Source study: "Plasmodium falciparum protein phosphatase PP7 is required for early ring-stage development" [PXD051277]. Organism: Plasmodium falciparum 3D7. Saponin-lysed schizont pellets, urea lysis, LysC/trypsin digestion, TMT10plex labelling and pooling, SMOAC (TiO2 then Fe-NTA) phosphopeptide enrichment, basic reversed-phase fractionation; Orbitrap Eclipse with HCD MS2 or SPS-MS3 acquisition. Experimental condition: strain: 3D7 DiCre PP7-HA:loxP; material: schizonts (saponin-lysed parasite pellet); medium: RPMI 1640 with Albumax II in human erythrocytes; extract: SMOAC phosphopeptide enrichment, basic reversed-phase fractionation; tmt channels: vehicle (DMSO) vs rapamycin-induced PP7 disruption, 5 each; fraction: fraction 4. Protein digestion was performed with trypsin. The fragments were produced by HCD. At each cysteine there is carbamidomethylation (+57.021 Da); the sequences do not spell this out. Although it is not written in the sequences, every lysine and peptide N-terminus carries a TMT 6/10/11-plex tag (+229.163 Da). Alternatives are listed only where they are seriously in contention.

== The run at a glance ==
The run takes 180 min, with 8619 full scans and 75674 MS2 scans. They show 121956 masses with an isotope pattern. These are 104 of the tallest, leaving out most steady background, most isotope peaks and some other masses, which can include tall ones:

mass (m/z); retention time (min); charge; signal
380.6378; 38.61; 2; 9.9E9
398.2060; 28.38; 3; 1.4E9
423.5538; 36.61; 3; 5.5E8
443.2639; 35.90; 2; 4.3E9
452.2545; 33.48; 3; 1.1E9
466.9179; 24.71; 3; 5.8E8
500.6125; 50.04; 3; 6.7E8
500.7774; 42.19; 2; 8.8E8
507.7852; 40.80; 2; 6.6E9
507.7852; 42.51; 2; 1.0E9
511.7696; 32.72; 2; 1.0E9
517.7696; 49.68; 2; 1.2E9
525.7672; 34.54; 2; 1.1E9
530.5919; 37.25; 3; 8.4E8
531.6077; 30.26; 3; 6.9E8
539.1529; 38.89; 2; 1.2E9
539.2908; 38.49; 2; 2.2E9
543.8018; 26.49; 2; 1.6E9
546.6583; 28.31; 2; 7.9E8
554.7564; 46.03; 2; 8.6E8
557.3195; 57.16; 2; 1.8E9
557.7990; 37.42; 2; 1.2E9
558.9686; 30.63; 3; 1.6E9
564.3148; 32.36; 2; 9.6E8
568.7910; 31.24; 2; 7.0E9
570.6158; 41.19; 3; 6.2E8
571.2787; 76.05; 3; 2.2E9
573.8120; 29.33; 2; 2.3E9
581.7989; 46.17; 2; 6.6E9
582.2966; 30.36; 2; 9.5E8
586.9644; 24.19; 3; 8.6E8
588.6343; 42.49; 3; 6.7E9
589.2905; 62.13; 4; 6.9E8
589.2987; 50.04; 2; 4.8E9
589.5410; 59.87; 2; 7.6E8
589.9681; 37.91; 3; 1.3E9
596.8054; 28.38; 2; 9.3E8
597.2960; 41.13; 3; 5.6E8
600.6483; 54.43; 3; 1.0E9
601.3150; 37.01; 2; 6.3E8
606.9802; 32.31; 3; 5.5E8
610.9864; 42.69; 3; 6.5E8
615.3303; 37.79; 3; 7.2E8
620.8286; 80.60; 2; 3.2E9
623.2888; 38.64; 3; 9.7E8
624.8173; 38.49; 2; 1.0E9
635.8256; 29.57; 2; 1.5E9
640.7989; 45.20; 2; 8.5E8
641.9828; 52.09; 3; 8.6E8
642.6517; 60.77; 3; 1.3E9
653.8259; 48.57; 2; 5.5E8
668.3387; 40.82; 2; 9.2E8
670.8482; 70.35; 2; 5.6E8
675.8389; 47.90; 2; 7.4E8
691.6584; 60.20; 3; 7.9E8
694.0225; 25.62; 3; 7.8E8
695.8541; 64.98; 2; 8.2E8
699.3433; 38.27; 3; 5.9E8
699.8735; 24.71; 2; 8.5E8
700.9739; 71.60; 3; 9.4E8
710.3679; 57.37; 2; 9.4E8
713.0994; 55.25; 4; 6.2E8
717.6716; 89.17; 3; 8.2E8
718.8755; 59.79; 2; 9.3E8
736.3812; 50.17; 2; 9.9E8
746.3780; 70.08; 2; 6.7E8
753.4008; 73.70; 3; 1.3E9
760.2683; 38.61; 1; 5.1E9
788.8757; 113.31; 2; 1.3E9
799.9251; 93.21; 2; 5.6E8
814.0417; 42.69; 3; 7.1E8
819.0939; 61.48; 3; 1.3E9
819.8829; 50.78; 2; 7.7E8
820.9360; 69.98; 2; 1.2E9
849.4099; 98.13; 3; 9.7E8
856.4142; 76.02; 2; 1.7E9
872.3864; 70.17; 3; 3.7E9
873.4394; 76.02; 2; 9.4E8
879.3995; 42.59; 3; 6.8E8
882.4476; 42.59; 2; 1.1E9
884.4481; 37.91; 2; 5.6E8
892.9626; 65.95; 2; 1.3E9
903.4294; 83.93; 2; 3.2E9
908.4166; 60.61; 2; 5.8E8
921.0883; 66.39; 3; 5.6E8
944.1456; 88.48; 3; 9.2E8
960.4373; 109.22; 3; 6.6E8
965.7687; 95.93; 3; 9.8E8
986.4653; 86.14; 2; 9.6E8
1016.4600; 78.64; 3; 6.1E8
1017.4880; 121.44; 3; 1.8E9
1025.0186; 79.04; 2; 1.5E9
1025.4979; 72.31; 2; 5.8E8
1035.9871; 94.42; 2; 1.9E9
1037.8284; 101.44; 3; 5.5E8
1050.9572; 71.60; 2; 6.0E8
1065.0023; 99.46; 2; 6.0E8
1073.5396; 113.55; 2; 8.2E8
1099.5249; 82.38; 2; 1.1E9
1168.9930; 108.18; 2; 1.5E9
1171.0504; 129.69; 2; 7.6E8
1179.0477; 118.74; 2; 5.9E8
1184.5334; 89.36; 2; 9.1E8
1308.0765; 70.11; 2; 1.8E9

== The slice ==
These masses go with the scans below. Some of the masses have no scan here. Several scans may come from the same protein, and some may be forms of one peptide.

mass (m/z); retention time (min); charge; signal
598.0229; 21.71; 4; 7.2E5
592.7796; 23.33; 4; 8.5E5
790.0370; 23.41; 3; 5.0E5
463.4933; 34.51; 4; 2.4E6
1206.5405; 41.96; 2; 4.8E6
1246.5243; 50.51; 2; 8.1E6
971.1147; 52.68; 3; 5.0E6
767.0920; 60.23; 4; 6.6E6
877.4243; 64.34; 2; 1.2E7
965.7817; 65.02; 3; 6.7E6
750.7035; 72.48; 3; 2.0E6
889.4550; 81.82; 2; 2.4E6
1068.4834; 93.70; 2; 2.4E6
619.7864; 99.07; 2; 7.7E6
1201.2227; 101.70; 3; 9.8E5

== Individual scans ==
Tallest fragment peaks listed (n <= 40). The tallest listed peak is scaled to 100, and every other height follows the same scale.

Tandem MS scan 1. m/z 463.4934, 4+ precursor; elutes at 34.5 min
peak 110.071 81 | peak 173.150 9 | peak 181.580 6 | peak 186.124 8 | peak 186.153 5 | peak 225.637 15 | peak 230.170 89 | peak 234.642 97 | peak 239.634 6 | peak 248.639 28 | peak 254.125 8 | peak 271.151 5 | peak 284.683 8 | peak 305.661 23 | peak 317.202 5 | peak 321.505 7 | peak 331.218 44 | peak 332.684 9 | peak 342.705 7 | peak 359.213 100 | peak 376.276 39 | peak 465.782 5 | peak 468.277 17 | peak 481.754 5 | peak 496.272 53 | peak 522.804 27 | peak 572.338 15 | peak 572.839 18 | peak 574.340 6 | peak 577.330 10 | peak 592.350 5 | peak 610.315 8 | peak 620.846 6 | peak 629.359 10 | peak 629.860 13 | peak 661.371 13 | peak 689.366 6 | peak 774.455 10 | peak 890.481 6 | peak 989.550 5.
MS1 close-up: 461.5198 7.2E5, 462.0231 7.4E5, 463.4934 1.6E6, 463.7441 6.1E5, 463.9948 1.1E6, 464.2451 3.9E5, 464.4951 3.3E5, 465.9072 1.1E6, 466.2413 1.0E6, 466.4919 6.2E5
Peak assignments:
m/z 376.276: y1 +K
m/z 592.350: y3 +ES
m/z 359.213: b1 +E
m/z 496.272: b2 +H
m/z 248.639: b2(2+)
m/z 610.315: b3 +N
m/z 305.661: b3(2+)
m/z 574.340: y3-18
m/z 661.371: y4-98
m/z 774.455: y5-98
m/z 465.782: y6-98(2+)
m/z 522.804: y7-98(2+)
m/z 572.338: y8-98(2+)
m/z 629.359: y9-98(2+)
m/z 239.634: b2-18(2+)
m/z 481.754: b6-17(2+)
m/z 331.218: a1
m/z 468.277: a2
m/z 271.151: internal NR
m/z 110.071: immonium H
m/z 230.170: whole tag
m/z 572.839: y8-98(2+)+i
m/z 629.860: y9-98(2+)+i
Ranked matches:
- EHNVNRIS(ph)ESK (prob. 75%)
- EHNVNRISES(ph)K (prob. 25%)

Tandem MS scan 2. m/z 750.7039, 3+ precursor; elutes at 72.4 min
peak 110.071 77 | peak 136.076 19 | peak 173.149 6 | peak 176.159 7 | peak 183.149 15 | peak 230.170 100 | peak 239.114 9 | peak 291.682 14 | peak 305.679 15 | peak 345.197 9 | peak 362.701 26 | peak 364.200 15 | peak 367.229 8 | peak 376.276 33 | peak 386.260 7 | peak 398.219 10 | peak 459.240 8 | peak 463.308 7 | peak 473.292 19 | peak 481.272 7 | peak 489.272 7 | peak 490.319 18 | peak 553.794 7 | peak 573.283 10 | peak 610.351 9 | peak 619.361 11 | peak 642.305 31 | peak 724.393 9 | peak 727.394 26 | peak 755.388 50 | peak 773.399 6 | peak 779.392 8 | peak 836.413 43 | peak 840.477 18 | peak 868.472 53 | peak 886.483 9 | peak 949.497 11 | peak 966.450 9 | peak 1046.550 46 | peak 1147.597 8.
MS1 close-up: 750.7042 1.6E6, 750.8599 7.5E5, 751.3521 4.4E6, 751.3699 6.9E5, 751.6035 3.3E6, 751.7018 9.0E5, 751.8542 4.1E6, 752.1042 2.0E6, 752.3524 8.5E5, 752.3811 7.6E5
Peak assignments:
m/z 376.276: y1 +K
m/z 490.319: y2 +N
m/z 619.361: y3 +E
m/z 779.392: y4 +C
m/z 836.413: y5 +G
m/z 949.497: y6 +I
m/z 1046.550: y7 +P
m/z 1147.597: y8 +T
m/z 345.197: b1 +D
m/z 459.240: b2 +N
m/z 573.283: b3 +N
m/z 966.450: b6 +S(ph)LL
m/z 473.292: y2-17
m/z 642.305: b4-98
m/z 755.388: b5-98
m/z 868.472: b6-98
m/z 553.794: b8-98(2+)
m/z 239.114: internal HT
m/z 110.071: immonium H
m/z 230.170: whole tag
Ranked matches:
- DNNS(ph)LLHTPIGCENK (prob. 99%)

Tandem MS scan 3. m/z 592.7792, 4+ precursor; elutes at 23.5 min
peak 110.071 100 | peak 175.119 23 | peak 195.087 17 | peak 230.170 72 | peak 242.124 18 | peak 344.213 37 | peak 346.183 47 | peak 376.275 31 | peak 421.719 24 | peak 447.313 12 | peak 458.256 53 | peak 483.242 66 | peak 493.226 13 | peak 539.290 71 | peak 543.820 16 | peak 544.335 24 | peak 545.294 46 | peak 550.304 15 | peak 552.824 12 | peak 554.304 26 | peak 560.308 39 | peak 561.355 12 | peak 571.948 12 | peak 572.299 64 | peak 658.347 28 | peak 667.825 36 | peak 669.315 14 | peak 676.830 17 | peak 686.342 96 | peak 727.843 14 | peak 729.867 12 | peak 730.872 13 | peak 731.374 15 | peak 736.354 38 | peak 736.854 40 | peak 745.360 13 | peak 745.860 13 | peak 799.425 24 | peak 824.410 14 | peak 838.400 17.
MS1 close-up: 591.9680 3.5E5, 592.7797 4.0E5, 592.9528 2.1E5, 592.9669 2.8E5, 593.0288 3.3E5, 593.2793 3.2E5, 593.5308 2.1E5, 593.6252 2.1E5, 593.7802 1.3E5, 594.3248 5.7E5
Peak assignments:
m/z 175.119: y1 +R
m/z 346.183: y3 +GN
m/z 483.242: y4 +H
m/z 242.124: y4(2+)
m/z 824.410: y7 +NNI
m/z 344.213: b1 +N
m/z 458.256: b2 +N
m/z 572.299: b3 +N
m/z 686.342: b4 +N
m/z 799.425: b5 +I
m/z 667.825: y12-98(2+)
m/z 736.354: y13-98(2+)
m/z 669.315: b4-17
m/z 658.347: a4
m/z 195.087: internal HG
m/z 110.071: immonium H
m/z 230.170: whole tag
m/z 736.854: y13-98(2+)+i
Ranked matches:
- NNNNIHGNRNS(ph)NNIHGNR (prob. 99%)

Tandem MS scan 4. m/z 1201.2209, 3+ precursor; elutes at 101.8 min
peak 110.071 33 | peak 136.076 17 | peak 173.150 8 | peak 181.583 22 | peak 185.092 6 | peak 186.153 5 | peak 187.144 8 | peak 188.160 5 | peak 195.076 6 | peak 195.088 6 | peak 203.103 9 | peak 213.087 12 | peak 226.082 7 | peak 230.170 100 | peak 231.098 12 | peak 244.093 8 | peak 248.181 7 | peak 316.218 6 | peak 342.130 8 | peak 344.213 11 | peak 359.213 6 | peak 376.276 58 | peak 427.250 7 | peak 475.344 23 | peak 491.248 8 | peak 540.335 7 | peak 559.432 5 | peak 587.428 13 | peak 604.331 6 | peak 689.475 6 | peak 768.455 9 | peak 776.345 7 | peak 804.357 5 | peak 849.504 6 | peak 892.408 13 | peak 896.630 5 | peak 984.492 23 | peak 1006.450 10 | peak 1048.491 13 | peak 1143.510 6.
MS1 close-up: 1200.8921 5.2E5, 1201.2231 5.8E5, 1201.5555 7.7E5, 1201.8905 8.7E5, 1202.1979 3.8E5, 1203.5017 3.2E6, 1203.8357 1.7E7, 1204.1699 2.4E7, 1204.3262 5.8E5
Peak assignments:
m/z 376.276: y1 +K
m/z 475.344: y2 +V
m/z 689.475: y4 +TI
m/z 849.504: y5 +C
m/z 344.213: b1 +N
m/z 491.248: b2 +M(ox)
m/z 604.331: b3 +L
m/z 1048.491: b7
m/z 427.250: b2-64
m/z 540.335: b3-64
m/z 984.492: b7-64
m/z 316.218: a1
m/z 136.076: immonium Y
m/z 230.170: whole tag
Ranked matches:
- NM(ox)LSNQDIY(ph)NETENINDSTTECTIVK picked at isotope +1 (prob. 25%)
- NM(ox)LSNQDIYNETENINDS(ph)TTECTIVK picked at isotope +1 (prob. 20%)
- NM(ox)LSNQDIYNETENINDST(ph)TECTIVK picked at isotope +1 (prob. 15%)
- NM(ox)LSNQDIYNETENINDSTT(ph)ECTIVK picked at isotope +1 (prob. 10%)

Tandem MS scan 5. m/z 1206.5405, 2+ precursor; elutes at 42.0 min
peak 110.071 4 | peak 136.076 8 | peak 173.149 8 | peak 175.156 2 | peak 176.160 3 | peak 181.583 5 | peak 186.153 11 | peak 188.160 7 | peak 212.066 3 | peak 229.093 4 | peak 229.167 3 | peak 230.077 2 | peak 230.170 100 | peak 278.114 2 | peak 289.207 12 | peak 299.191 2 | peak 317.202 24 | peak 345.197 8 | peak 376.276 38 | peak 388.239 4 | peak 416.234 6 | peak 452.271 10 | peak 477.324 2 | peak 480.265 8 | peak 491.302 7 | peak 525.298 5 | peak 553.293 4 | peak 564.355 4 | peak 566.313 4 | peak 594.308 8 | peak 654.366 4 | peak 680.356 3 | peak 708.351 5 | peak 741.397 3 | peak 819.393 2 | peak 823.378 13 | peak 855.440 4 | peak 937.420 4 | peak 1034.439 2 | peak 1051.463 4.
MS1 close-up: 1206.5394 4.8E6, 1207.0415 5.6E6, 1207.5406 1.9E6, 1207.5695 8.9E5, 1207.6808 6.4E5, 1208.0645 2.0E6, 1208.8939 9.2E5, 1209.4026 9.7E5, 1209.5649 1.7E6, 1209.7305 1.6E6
Peak assignments:
m/z 376.276: y1 +K
m/z 491.302: y2 +D
m/z 654.366: y3 +Y
m/z 741.397: y4 +S
m/z 855.440: y5 +N
m/z 317.202: b1 +S
m/z 480.265: b2 +Y
m/z 594.308: b3 +N
m/z 708.351: b4 +N
m/z 823.378: b5 +D
m/z 937.420: b6 +N
m/z 1051.463: b7 +N
m/z 1034.439: b7-17
m/z 289.207: a1
m/z 452.271: a2
m/z 566.313: a3
m/z 680.356: a4
m/z 229.093: internal NN
m/z 230.077: internal ND
m/z 278.114: internal YN
m/z 136.076: immonium Y
m/z 230.170: whole tag
Ranked matches:
- SYNNDNNYNNDNSYDK (prob. 99%)

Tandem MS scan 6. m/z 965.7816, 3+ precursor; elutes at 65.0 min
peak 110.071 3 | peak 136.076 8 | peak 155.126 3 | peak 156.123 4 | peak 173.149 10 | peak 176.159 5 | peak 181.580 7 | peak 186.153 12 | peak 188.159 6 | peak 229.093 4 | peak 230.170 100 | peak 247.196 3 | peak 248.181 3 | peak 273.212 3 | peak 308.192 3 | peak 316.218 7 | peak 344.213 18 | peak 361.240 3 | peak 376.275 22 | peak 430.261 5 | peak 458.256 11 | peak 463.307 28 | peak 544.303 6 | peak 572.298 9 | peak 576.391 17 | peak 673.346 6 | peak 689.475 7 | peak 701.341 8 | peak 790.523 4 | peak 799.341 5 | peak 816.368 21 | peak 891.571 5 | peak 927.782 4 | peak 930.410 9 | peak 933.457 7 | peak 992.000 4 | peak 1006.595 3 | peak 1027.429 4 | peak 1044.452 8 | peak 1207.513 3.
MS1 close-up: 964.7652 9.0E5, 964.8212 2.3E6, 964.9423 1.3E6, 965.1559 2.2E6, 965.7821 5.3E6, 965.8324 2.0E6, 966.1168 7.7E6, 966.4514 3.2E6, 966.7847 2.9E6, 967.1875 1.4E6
Peak assignments:
m/z 376.275: y1 +K
m/z 463.307: y2 +S
m/z 576.391: y3 +I
m/z 689.475: y4 +I
m/z 790.523: y5 +T
m/z 891.571: y6 +T
m/z 1006.595: y7 +D
m/z 344.213: b1 +N
m/z 458.256: b2 +N
m/z 572.298: b3 +N
m/z 701.341: b4 +E
m/z 816.368: b5 +D
m/z 930.410: b6 +N
m/z 1044.452: b7 +N
m/z 1207.513: b8 +Y
m/z 799.341: b5-17
m/z 1027.429: b7-17
m/z 316.218: a1
m/z 430.261: a2
m/z 544.303: a3
m/z 673.346: a4
m/z 229.093: internal NN
m/z 136.076: immonium Y
m/z 230.170: whole tag
Ranked matches:
- NNNEDNNYNS(ph)MNRDTTIISK (prob. 90%)
- NNNEDNNY(ph)NSMNRDTTIISK (prob. 5%)

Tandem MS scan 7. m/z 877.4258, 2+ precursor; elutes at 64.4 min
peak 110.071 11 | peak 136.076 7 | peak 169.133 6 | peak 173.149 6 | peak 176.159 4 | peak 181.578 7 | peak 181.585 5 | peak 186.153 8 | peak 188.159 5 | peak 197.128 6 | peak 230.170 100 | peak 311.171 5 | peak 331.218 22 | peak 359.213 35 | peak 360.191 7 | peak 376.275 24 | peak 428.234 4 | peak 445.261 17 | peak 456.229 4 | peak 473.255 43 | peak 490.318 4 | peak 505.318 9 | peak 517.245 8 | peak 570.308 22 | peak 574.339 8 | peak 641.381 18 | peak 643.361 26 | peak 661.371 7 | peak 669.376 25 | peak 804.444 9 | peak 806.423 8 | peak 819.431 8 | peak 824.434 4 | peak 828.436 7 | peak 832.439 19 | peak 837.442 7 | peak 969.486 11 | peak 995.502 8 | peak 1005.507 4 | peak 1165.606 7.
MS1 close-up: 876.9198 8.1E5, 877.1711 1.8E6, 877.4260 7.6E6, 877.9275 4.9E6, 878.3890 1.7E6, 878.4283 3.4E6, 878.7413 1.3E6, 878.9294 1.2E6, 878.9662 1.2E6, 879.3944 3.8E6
Peak assignments:
m/z 376.275: y1 +K
m/z 505.318: y2 +E
m/z 359.213: b1 +E
m/z 473.255: b2 +N
m/z 570.308: b3 +P
m/z 669.376: b4 +V
m/z 832.439: b5 +Y
m/z 995.502: b6 +Y
m/z 574.339: y3-98
m/z 661.371: y4-98
m/z 824.434: y5-98
m/z 456.229: b2-17
m/z 331.218: a1
m/z 445.261: a2
m/z 641.381: a4
m/z 804.444: a5
m/z 828.436: p-98(2+)
m/z 169.133: internal PV-28
m/z 197.128: internal PV
m/z 311.171: internal NPV
m/z 360.191: internal PVY
m/z 136.076: immonium Y
m/z 230.170: whole tag
Ranked matches:
- ENPVYYSS(ph)EK (prob. 85%)
- ENPVYYS(ph)SEK (prob. 15%)

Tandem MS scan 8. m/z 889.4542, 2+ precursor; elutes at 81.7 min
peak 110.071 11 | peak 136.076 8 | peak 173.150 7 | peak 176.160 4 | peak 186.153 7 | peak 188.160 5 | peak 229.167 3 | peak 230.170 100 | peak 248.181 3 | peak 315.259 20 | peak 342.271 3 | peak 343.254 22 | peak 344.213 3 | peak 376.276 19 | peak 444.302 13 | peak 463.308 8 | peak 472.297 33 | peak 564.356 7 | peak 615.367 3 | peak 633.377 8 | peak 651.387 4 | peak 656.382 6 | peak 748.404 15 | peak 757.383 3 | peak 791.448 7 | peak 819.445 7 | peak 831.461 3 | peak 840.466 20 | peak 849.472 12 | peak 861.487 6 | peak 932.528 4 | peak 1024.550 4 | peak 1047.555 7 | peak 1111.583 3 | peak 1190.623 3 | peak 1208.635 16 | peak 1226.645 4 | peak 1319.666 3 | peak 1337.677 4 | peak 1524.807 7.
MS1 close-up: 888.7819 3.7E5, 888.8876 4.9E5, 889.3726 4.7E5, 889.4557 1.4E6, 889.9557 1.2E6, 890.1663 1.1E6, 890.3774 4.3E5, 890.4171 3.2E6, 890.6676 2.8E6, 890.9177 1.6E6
Peak assignments:
m/z 376.276: y1 +K
m/z 463.308: y2 +S
m/z 564.356: y3 +T
m/z 343.254: b1 +I
m/z 472.297: b2 +E
m/z 656.382: b4 +PS
m/z 819.445: b5 +Y
m/z 932.528: b6 +I
m/z 1047.555: b7 +D
m/z 633.377: y4-98
m/z 748.404: y5-98
m/z 861.487: y6-98
m/z 1024.550: y7-98
m/z 1111.583: y8-98
m/z 1208.635: y9-98
m/z 1337.677: y10-98
m/z 315.259: a1
m/z 444.302: a2
m/z 791.448: a5
m/z 840.466: p-98(2+)
m/z 136.076: immonium Y
m/z 230.170: whole tag
Ranked matches:
- IEPSYIDS(ph)TSK (prob. 98%)

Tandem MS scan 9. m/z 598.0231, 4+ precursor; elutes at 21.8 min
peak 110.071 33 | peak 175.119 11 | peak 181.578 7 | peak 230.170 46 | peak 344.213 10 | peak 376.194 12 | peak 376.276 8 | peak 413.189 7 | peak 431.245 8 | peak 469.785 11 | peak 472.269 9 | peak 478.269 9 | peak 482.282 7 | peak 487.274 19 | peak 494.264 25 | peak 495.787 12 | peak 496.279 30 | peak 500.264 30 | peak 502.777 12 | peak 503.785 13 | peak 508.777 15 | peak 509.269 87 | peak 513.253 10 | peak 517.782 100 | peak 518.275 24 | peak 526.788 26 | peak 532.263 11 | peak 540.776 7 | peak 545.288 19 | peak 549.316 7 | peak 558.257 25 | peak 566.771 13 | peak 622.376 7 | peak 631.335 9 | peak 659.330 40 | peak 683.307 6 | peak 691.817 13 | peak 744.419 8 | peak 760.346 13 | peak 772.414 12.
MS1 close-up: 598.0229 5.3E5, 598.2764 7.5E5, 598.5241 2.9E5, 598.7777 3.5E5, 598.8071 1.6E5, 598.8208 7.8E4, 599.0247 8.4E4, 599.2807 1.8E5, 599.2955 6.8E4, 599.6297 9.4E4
Peak assignments:
m/z 175.119: y1 +R
m/z 376.194: y3 +SN
m/z 513.253: y4 +H
m/z 344.213: b1 +N
m/z 431.245: b2 +S
m/z 545.288: b3 +N
m/z 659.330: b4 +N
m/z 772.414: b5 +I
m/z 691.817: y12-98(2+)
m/z 760.346: y13-98(2+)
m/z 631.335: a4
m/z 744.419: a5
m/z 110.071: immonium H
m/z 230.170: whole tag
Ranked matches:
- NSNNIHSNRNSNNT(ph)HSNR (prob. 35%)
- NSNNIHS(ph)NRNSNNTHSNR (prob. 30%)
- NSNNIHSNRNS(ph)NNTHSNR (prob. 30%)

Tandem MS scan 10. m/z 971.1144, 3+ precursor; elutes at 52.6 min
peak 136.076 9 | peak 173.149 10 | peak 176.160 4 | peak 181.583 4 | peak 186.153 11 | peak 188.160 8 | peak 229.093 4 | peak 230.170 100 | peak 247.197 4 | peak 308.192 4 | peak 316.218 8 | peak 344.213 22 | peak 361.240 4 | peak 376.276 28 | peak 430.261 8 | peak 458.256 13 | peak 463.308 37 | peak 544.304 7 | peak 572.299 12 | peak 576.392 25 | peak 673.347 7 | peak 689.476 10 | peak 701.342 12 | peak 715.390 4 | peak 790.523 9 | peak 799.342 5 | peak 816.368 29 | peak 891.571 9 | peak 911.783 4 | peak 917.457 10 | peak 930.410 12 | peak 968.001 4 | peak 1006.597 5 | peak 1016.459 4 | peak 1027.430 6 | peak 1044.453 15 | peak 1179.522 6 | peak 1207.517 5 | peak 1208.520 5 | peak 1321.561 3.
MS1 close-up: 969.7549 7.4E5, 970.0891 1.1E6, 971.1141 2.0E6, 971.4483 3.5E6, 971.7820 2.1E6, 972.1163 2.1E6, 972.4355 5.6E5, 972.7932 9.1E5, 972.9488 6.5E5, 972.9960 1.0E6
Compared with scan 6, this peptide measures about 16.00 Da heavier. Recurring here: that scan's b8, y1, y2, y3, y4, y5, y6 and y7.
Peak assignments:
m/z 376.276: y1 +K
m/z 463.308: y2 +S
m/z 576.392: y3 +I
m/z 689.476: y4 +I
m/z 790.523: y5 +T
m/z 891.571: y6 +T
m/z 1006.597: y7 +D
m/z 344.213: b1 +N
m/z 458.256: b2 +N
m/z 572.299: b3 +N
m/z 701.342: b4 +E
m/z 816.368: b5 +D
m/z 930.410: b6 +N
m/z 1044.453: b7 +N
m/z 1207.517: b8 +Y
m/z 1321.561: b9 +N
m/z 799.342: b5-17
m/z 1027.430: b7-17
m/z 316.218: a1
m/z 430.261: a2
m/z 544.304: a3
m/z 673.347: a4
m/z 1016.459: a7
m/z 1179.522: a8
m/z 229.093: internal NN
m/z 136.076: immonium Y
m/z 230.170: whole tag
m/z 1208.520: b8+i
Ranked matches:
- NNNEDNNYNS(ph)M(ox)NRDTTIISK (prob. 98%)

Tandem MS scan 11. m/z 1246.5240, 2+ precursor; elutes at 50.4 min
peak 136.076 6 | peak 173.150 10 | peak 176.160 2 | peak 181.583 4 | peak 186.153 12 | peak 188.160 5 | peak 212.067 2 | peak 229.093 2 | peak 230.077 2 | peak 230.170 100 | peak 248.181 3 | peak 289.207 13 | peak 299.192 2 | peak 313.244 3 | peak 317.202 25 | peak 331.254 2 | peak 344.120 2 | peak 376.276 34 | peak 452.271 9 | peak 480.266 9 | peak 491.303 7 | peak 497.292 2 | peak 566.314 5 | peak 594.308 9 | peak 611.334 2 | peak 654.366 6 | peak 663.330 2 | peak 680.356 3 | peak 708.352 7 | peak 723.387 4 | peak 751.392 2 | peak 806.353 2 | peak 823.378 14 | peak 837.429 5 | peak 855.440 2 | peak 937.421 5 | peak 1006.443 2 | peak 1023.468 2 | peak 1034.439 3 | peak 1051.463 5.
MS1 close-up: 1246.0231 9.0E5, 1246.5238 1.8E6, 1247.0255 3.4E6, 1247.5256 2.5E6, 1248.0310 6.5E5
Compared with scan 5, the neutral mass is about 79.97 Da heavier. The peaks in common include scan 5's b3, b4, b5, b6, b7, y1, y2 and y3.
Peak assignments:
m/z 376.276: y1 +K
m/z 491.303: y2 +D
m/z 654.366: y3 +Y
m/z 317.202: b1 +S
m/z 480.266: b2 +Y
m/z 594.308: b3 +N
m/z 708.352: b4 +N
m/z 823.378: b5 +D
m/z 937.421: b6 +N
m/z 1051.463: b7 +N
m/z 723.387: y4-98
m/z 837.429: y5-98
m/z 806.353: b5-17
m/z 1034.439: b7-17
m/z 289.207: a1
m/z 452.271: a2
m/z 566.314: a3
m/z 680.356: a4
m/z 1023.468: a7
m/z 229.093: internal NN
m/z 230.077: internal ND
m/z 344.120: internal NND
m/z 136.076: immonium Y
m/z 230.170: whole tag
Ranked matches:
- SYNNDNNYNNDNS(ph)YDK (prob. 85%)
- SYNNDNNY(ph)NNDNSYDK (prob. 10%)

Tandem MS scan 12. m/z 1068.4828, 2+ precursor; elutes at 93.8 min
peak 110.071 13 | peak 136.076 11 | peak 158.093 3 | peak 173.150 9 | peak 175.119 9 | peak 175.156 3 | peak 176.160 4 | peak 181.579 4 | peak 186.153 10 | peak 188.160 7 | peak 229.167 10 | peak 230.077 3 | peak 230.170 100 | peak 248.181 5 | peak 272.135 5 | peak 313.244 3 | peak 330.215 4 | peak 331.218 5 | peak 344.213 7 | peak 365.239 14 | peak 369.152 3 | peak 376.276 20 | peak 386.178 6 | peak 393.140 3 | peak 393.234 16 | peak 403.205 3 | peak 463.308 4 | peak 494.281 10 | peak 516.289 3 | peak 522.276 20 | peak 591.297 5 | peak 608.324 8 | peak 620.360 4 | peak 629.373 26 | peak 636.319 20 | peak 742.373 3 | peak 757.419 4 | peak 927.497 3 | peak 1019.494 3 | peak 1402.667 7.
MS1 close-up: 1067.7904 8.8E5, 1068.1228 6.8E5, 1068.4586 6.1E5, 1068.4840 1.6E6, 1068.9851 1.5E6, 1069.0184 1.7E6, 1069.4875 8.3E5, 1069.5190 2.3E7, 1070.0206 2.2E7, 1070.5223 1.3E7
Peak assignments:
m/z 175.119: y1 +R
m/z 403.205: y3 +NN
m/z 516.289: y4 +L
m/z 629.373: y5 +L
m/z 393.234: b1 +Y
m/z 522.276: b2 +E
m/z 636.319: b3 +N
m/z 158.093: y1-17
m/z 272.135: y2-17
m/z 386.178: y3-17
m/z 1402.667: y12-98
m/z 365.239: a1
m/z 494.281: a2
m/z 608.324: a3
m/z 1019.494: p-98(2+)
m/z 230.077: internal ND
m/z 393.140: internal YND
m/z 136.076: immonium Y
m/z 230.170: whole tag
Ranked matches:
- YENPS(ph)NTYNDLLNNR (prob. 55%)
- YENPSNT(ph)YNDLLNNR (prob. 40%)

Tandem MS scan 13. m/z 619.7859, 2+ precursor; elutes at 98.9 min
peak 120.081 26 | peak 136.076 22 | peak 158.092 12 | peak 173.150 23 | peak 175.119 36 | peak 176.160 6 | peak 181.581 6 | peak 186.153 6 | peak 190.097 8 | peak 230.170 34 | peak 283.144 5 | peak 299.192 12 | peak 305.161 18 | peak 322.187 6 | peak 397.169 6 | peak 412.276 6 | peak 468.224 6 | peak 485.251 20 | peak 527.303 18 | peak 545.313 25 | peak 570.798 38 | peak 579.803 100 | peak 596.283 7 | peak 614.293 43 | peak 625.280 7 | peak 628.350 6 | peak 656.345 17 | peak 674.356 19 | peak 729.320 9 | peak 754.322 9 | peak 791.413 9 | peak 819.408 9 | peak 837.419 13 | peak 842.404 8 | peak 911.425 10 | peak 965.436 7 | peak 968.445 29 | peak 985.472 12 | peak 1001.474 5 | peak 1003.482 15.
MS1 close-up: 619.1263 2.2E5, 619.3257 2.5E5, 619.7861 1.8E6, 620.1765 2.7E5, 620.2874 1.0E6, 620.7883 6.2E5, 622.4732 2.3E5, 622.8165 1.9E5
Peak assignments:
m/z 175.119: y1 +R
m/z 322.187: y2 +F
m/z 485.251: y3 +Y
m/z 614.293: y4 +E
m/z 729.320: y5 +D
m/z 842.404: y6 +L
m/z 397.169: b1 +S(ph)
m/z 625.280: b3 +LD
m/z 754.322: b4 +E
m/z 158.092: y1-17
m/z 305.161: y2-17
m/z 468.224: y3-17
m/z 596.283: y4-18
m/z 412.276: b2-98
m/z 527.303: b3-98
m/z 656.345: b4-98
m/z 819.408: b5-98
m/z 570.798: p-98(2+)
m/z 120.081: immonium F
m/z 136.076: immonium Y
m/z 230.170: whole tag
Ranked matches:
- S(ph)LDEYFR (prob. 99%)

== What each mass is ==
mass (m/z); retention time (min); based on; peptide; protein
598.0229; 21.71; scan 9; NSNNIHSNRNSNNT(ph)HSNR (site uncertain); non-specific serine/threonine protein kinase (C0H4R8)
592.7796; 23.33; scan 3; NNNNIHGNRNS(ph)NNIHGNR; non-specific serine/threonine protein kinase (C0H4R8)
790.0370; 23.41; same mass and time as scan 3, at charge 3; NNNNIHGNRNS(ph)NNIHGNR; non-specific serine/threonine protein kinase (C0H4R8)
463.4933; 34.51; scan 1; EHNVNRIS(ph)ESK (site uncertain); non-specific serine/threonine protein kinase (C0H4R8)
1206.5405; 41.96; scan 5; SYNNDNNYNNDNSYDK; non-specific serine/threonine protein kinase (C0H4R8)
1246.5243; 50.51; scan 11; SYNNDNNYNNDNS(ph)YDK (site uncertain); non-specific serine/threonine protein kinase (C0H4R8)
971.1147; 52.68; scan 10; NNNEDNNYNS(ph)M(ox)NRDTTIISK; non-specific serine/threonine protein kinase (C0H4R8)
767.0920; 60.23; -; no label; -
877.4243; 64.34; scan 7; ENPVYYSS(ph)EK (site uncertain); non-specific serine/threonine protein kinase (C0H4R8)
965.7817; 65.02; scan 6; NNNEDNNYNS(ph)MNRDTTIISK (site uncertain); non-specific serine/threonine protein kinase (C0H4R8)
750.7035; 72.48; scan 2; DNNS(ph)LLHTPIGCENK; non-specific serine/threonine protein kinase (C0H4R8)
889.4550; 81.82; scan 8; IEPSYIDS(ph)TSK; non-specific serine/threonine protein kinase (C0H4R8)
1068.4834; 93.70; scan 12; YENPS(ph)NTYNDLLNNR (site uncertain); non-specific serine/threonine protein kinase (C0H4R8)
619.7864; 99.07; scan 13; S(ph)LDEYFR; non-specific serine/threonine protein kinase (C0H4R8)
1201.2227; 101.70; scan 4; NM(ox)LSNQDIY(ph)NETENINDSTTECTIVK picked at isotope +1 (only a guess); non-specific serine/threonine protein kinase (C0H4R8), if the peptide is right

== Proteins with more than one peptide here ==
- Scans 1, 2, 3, 5, 6, 7, 8, 9, 10, 11, 12 and 13: 10 peptides of non-specific serine/threonine protein kinase (PF3D7_0805700, C0H4R8). These scans cover residues 484-498, 664-674, 703-720, 730-747, 792-814, 827-841, 851-860, 892-911 and 965-975 of its 1457 residues. Scan 4 may belong here too.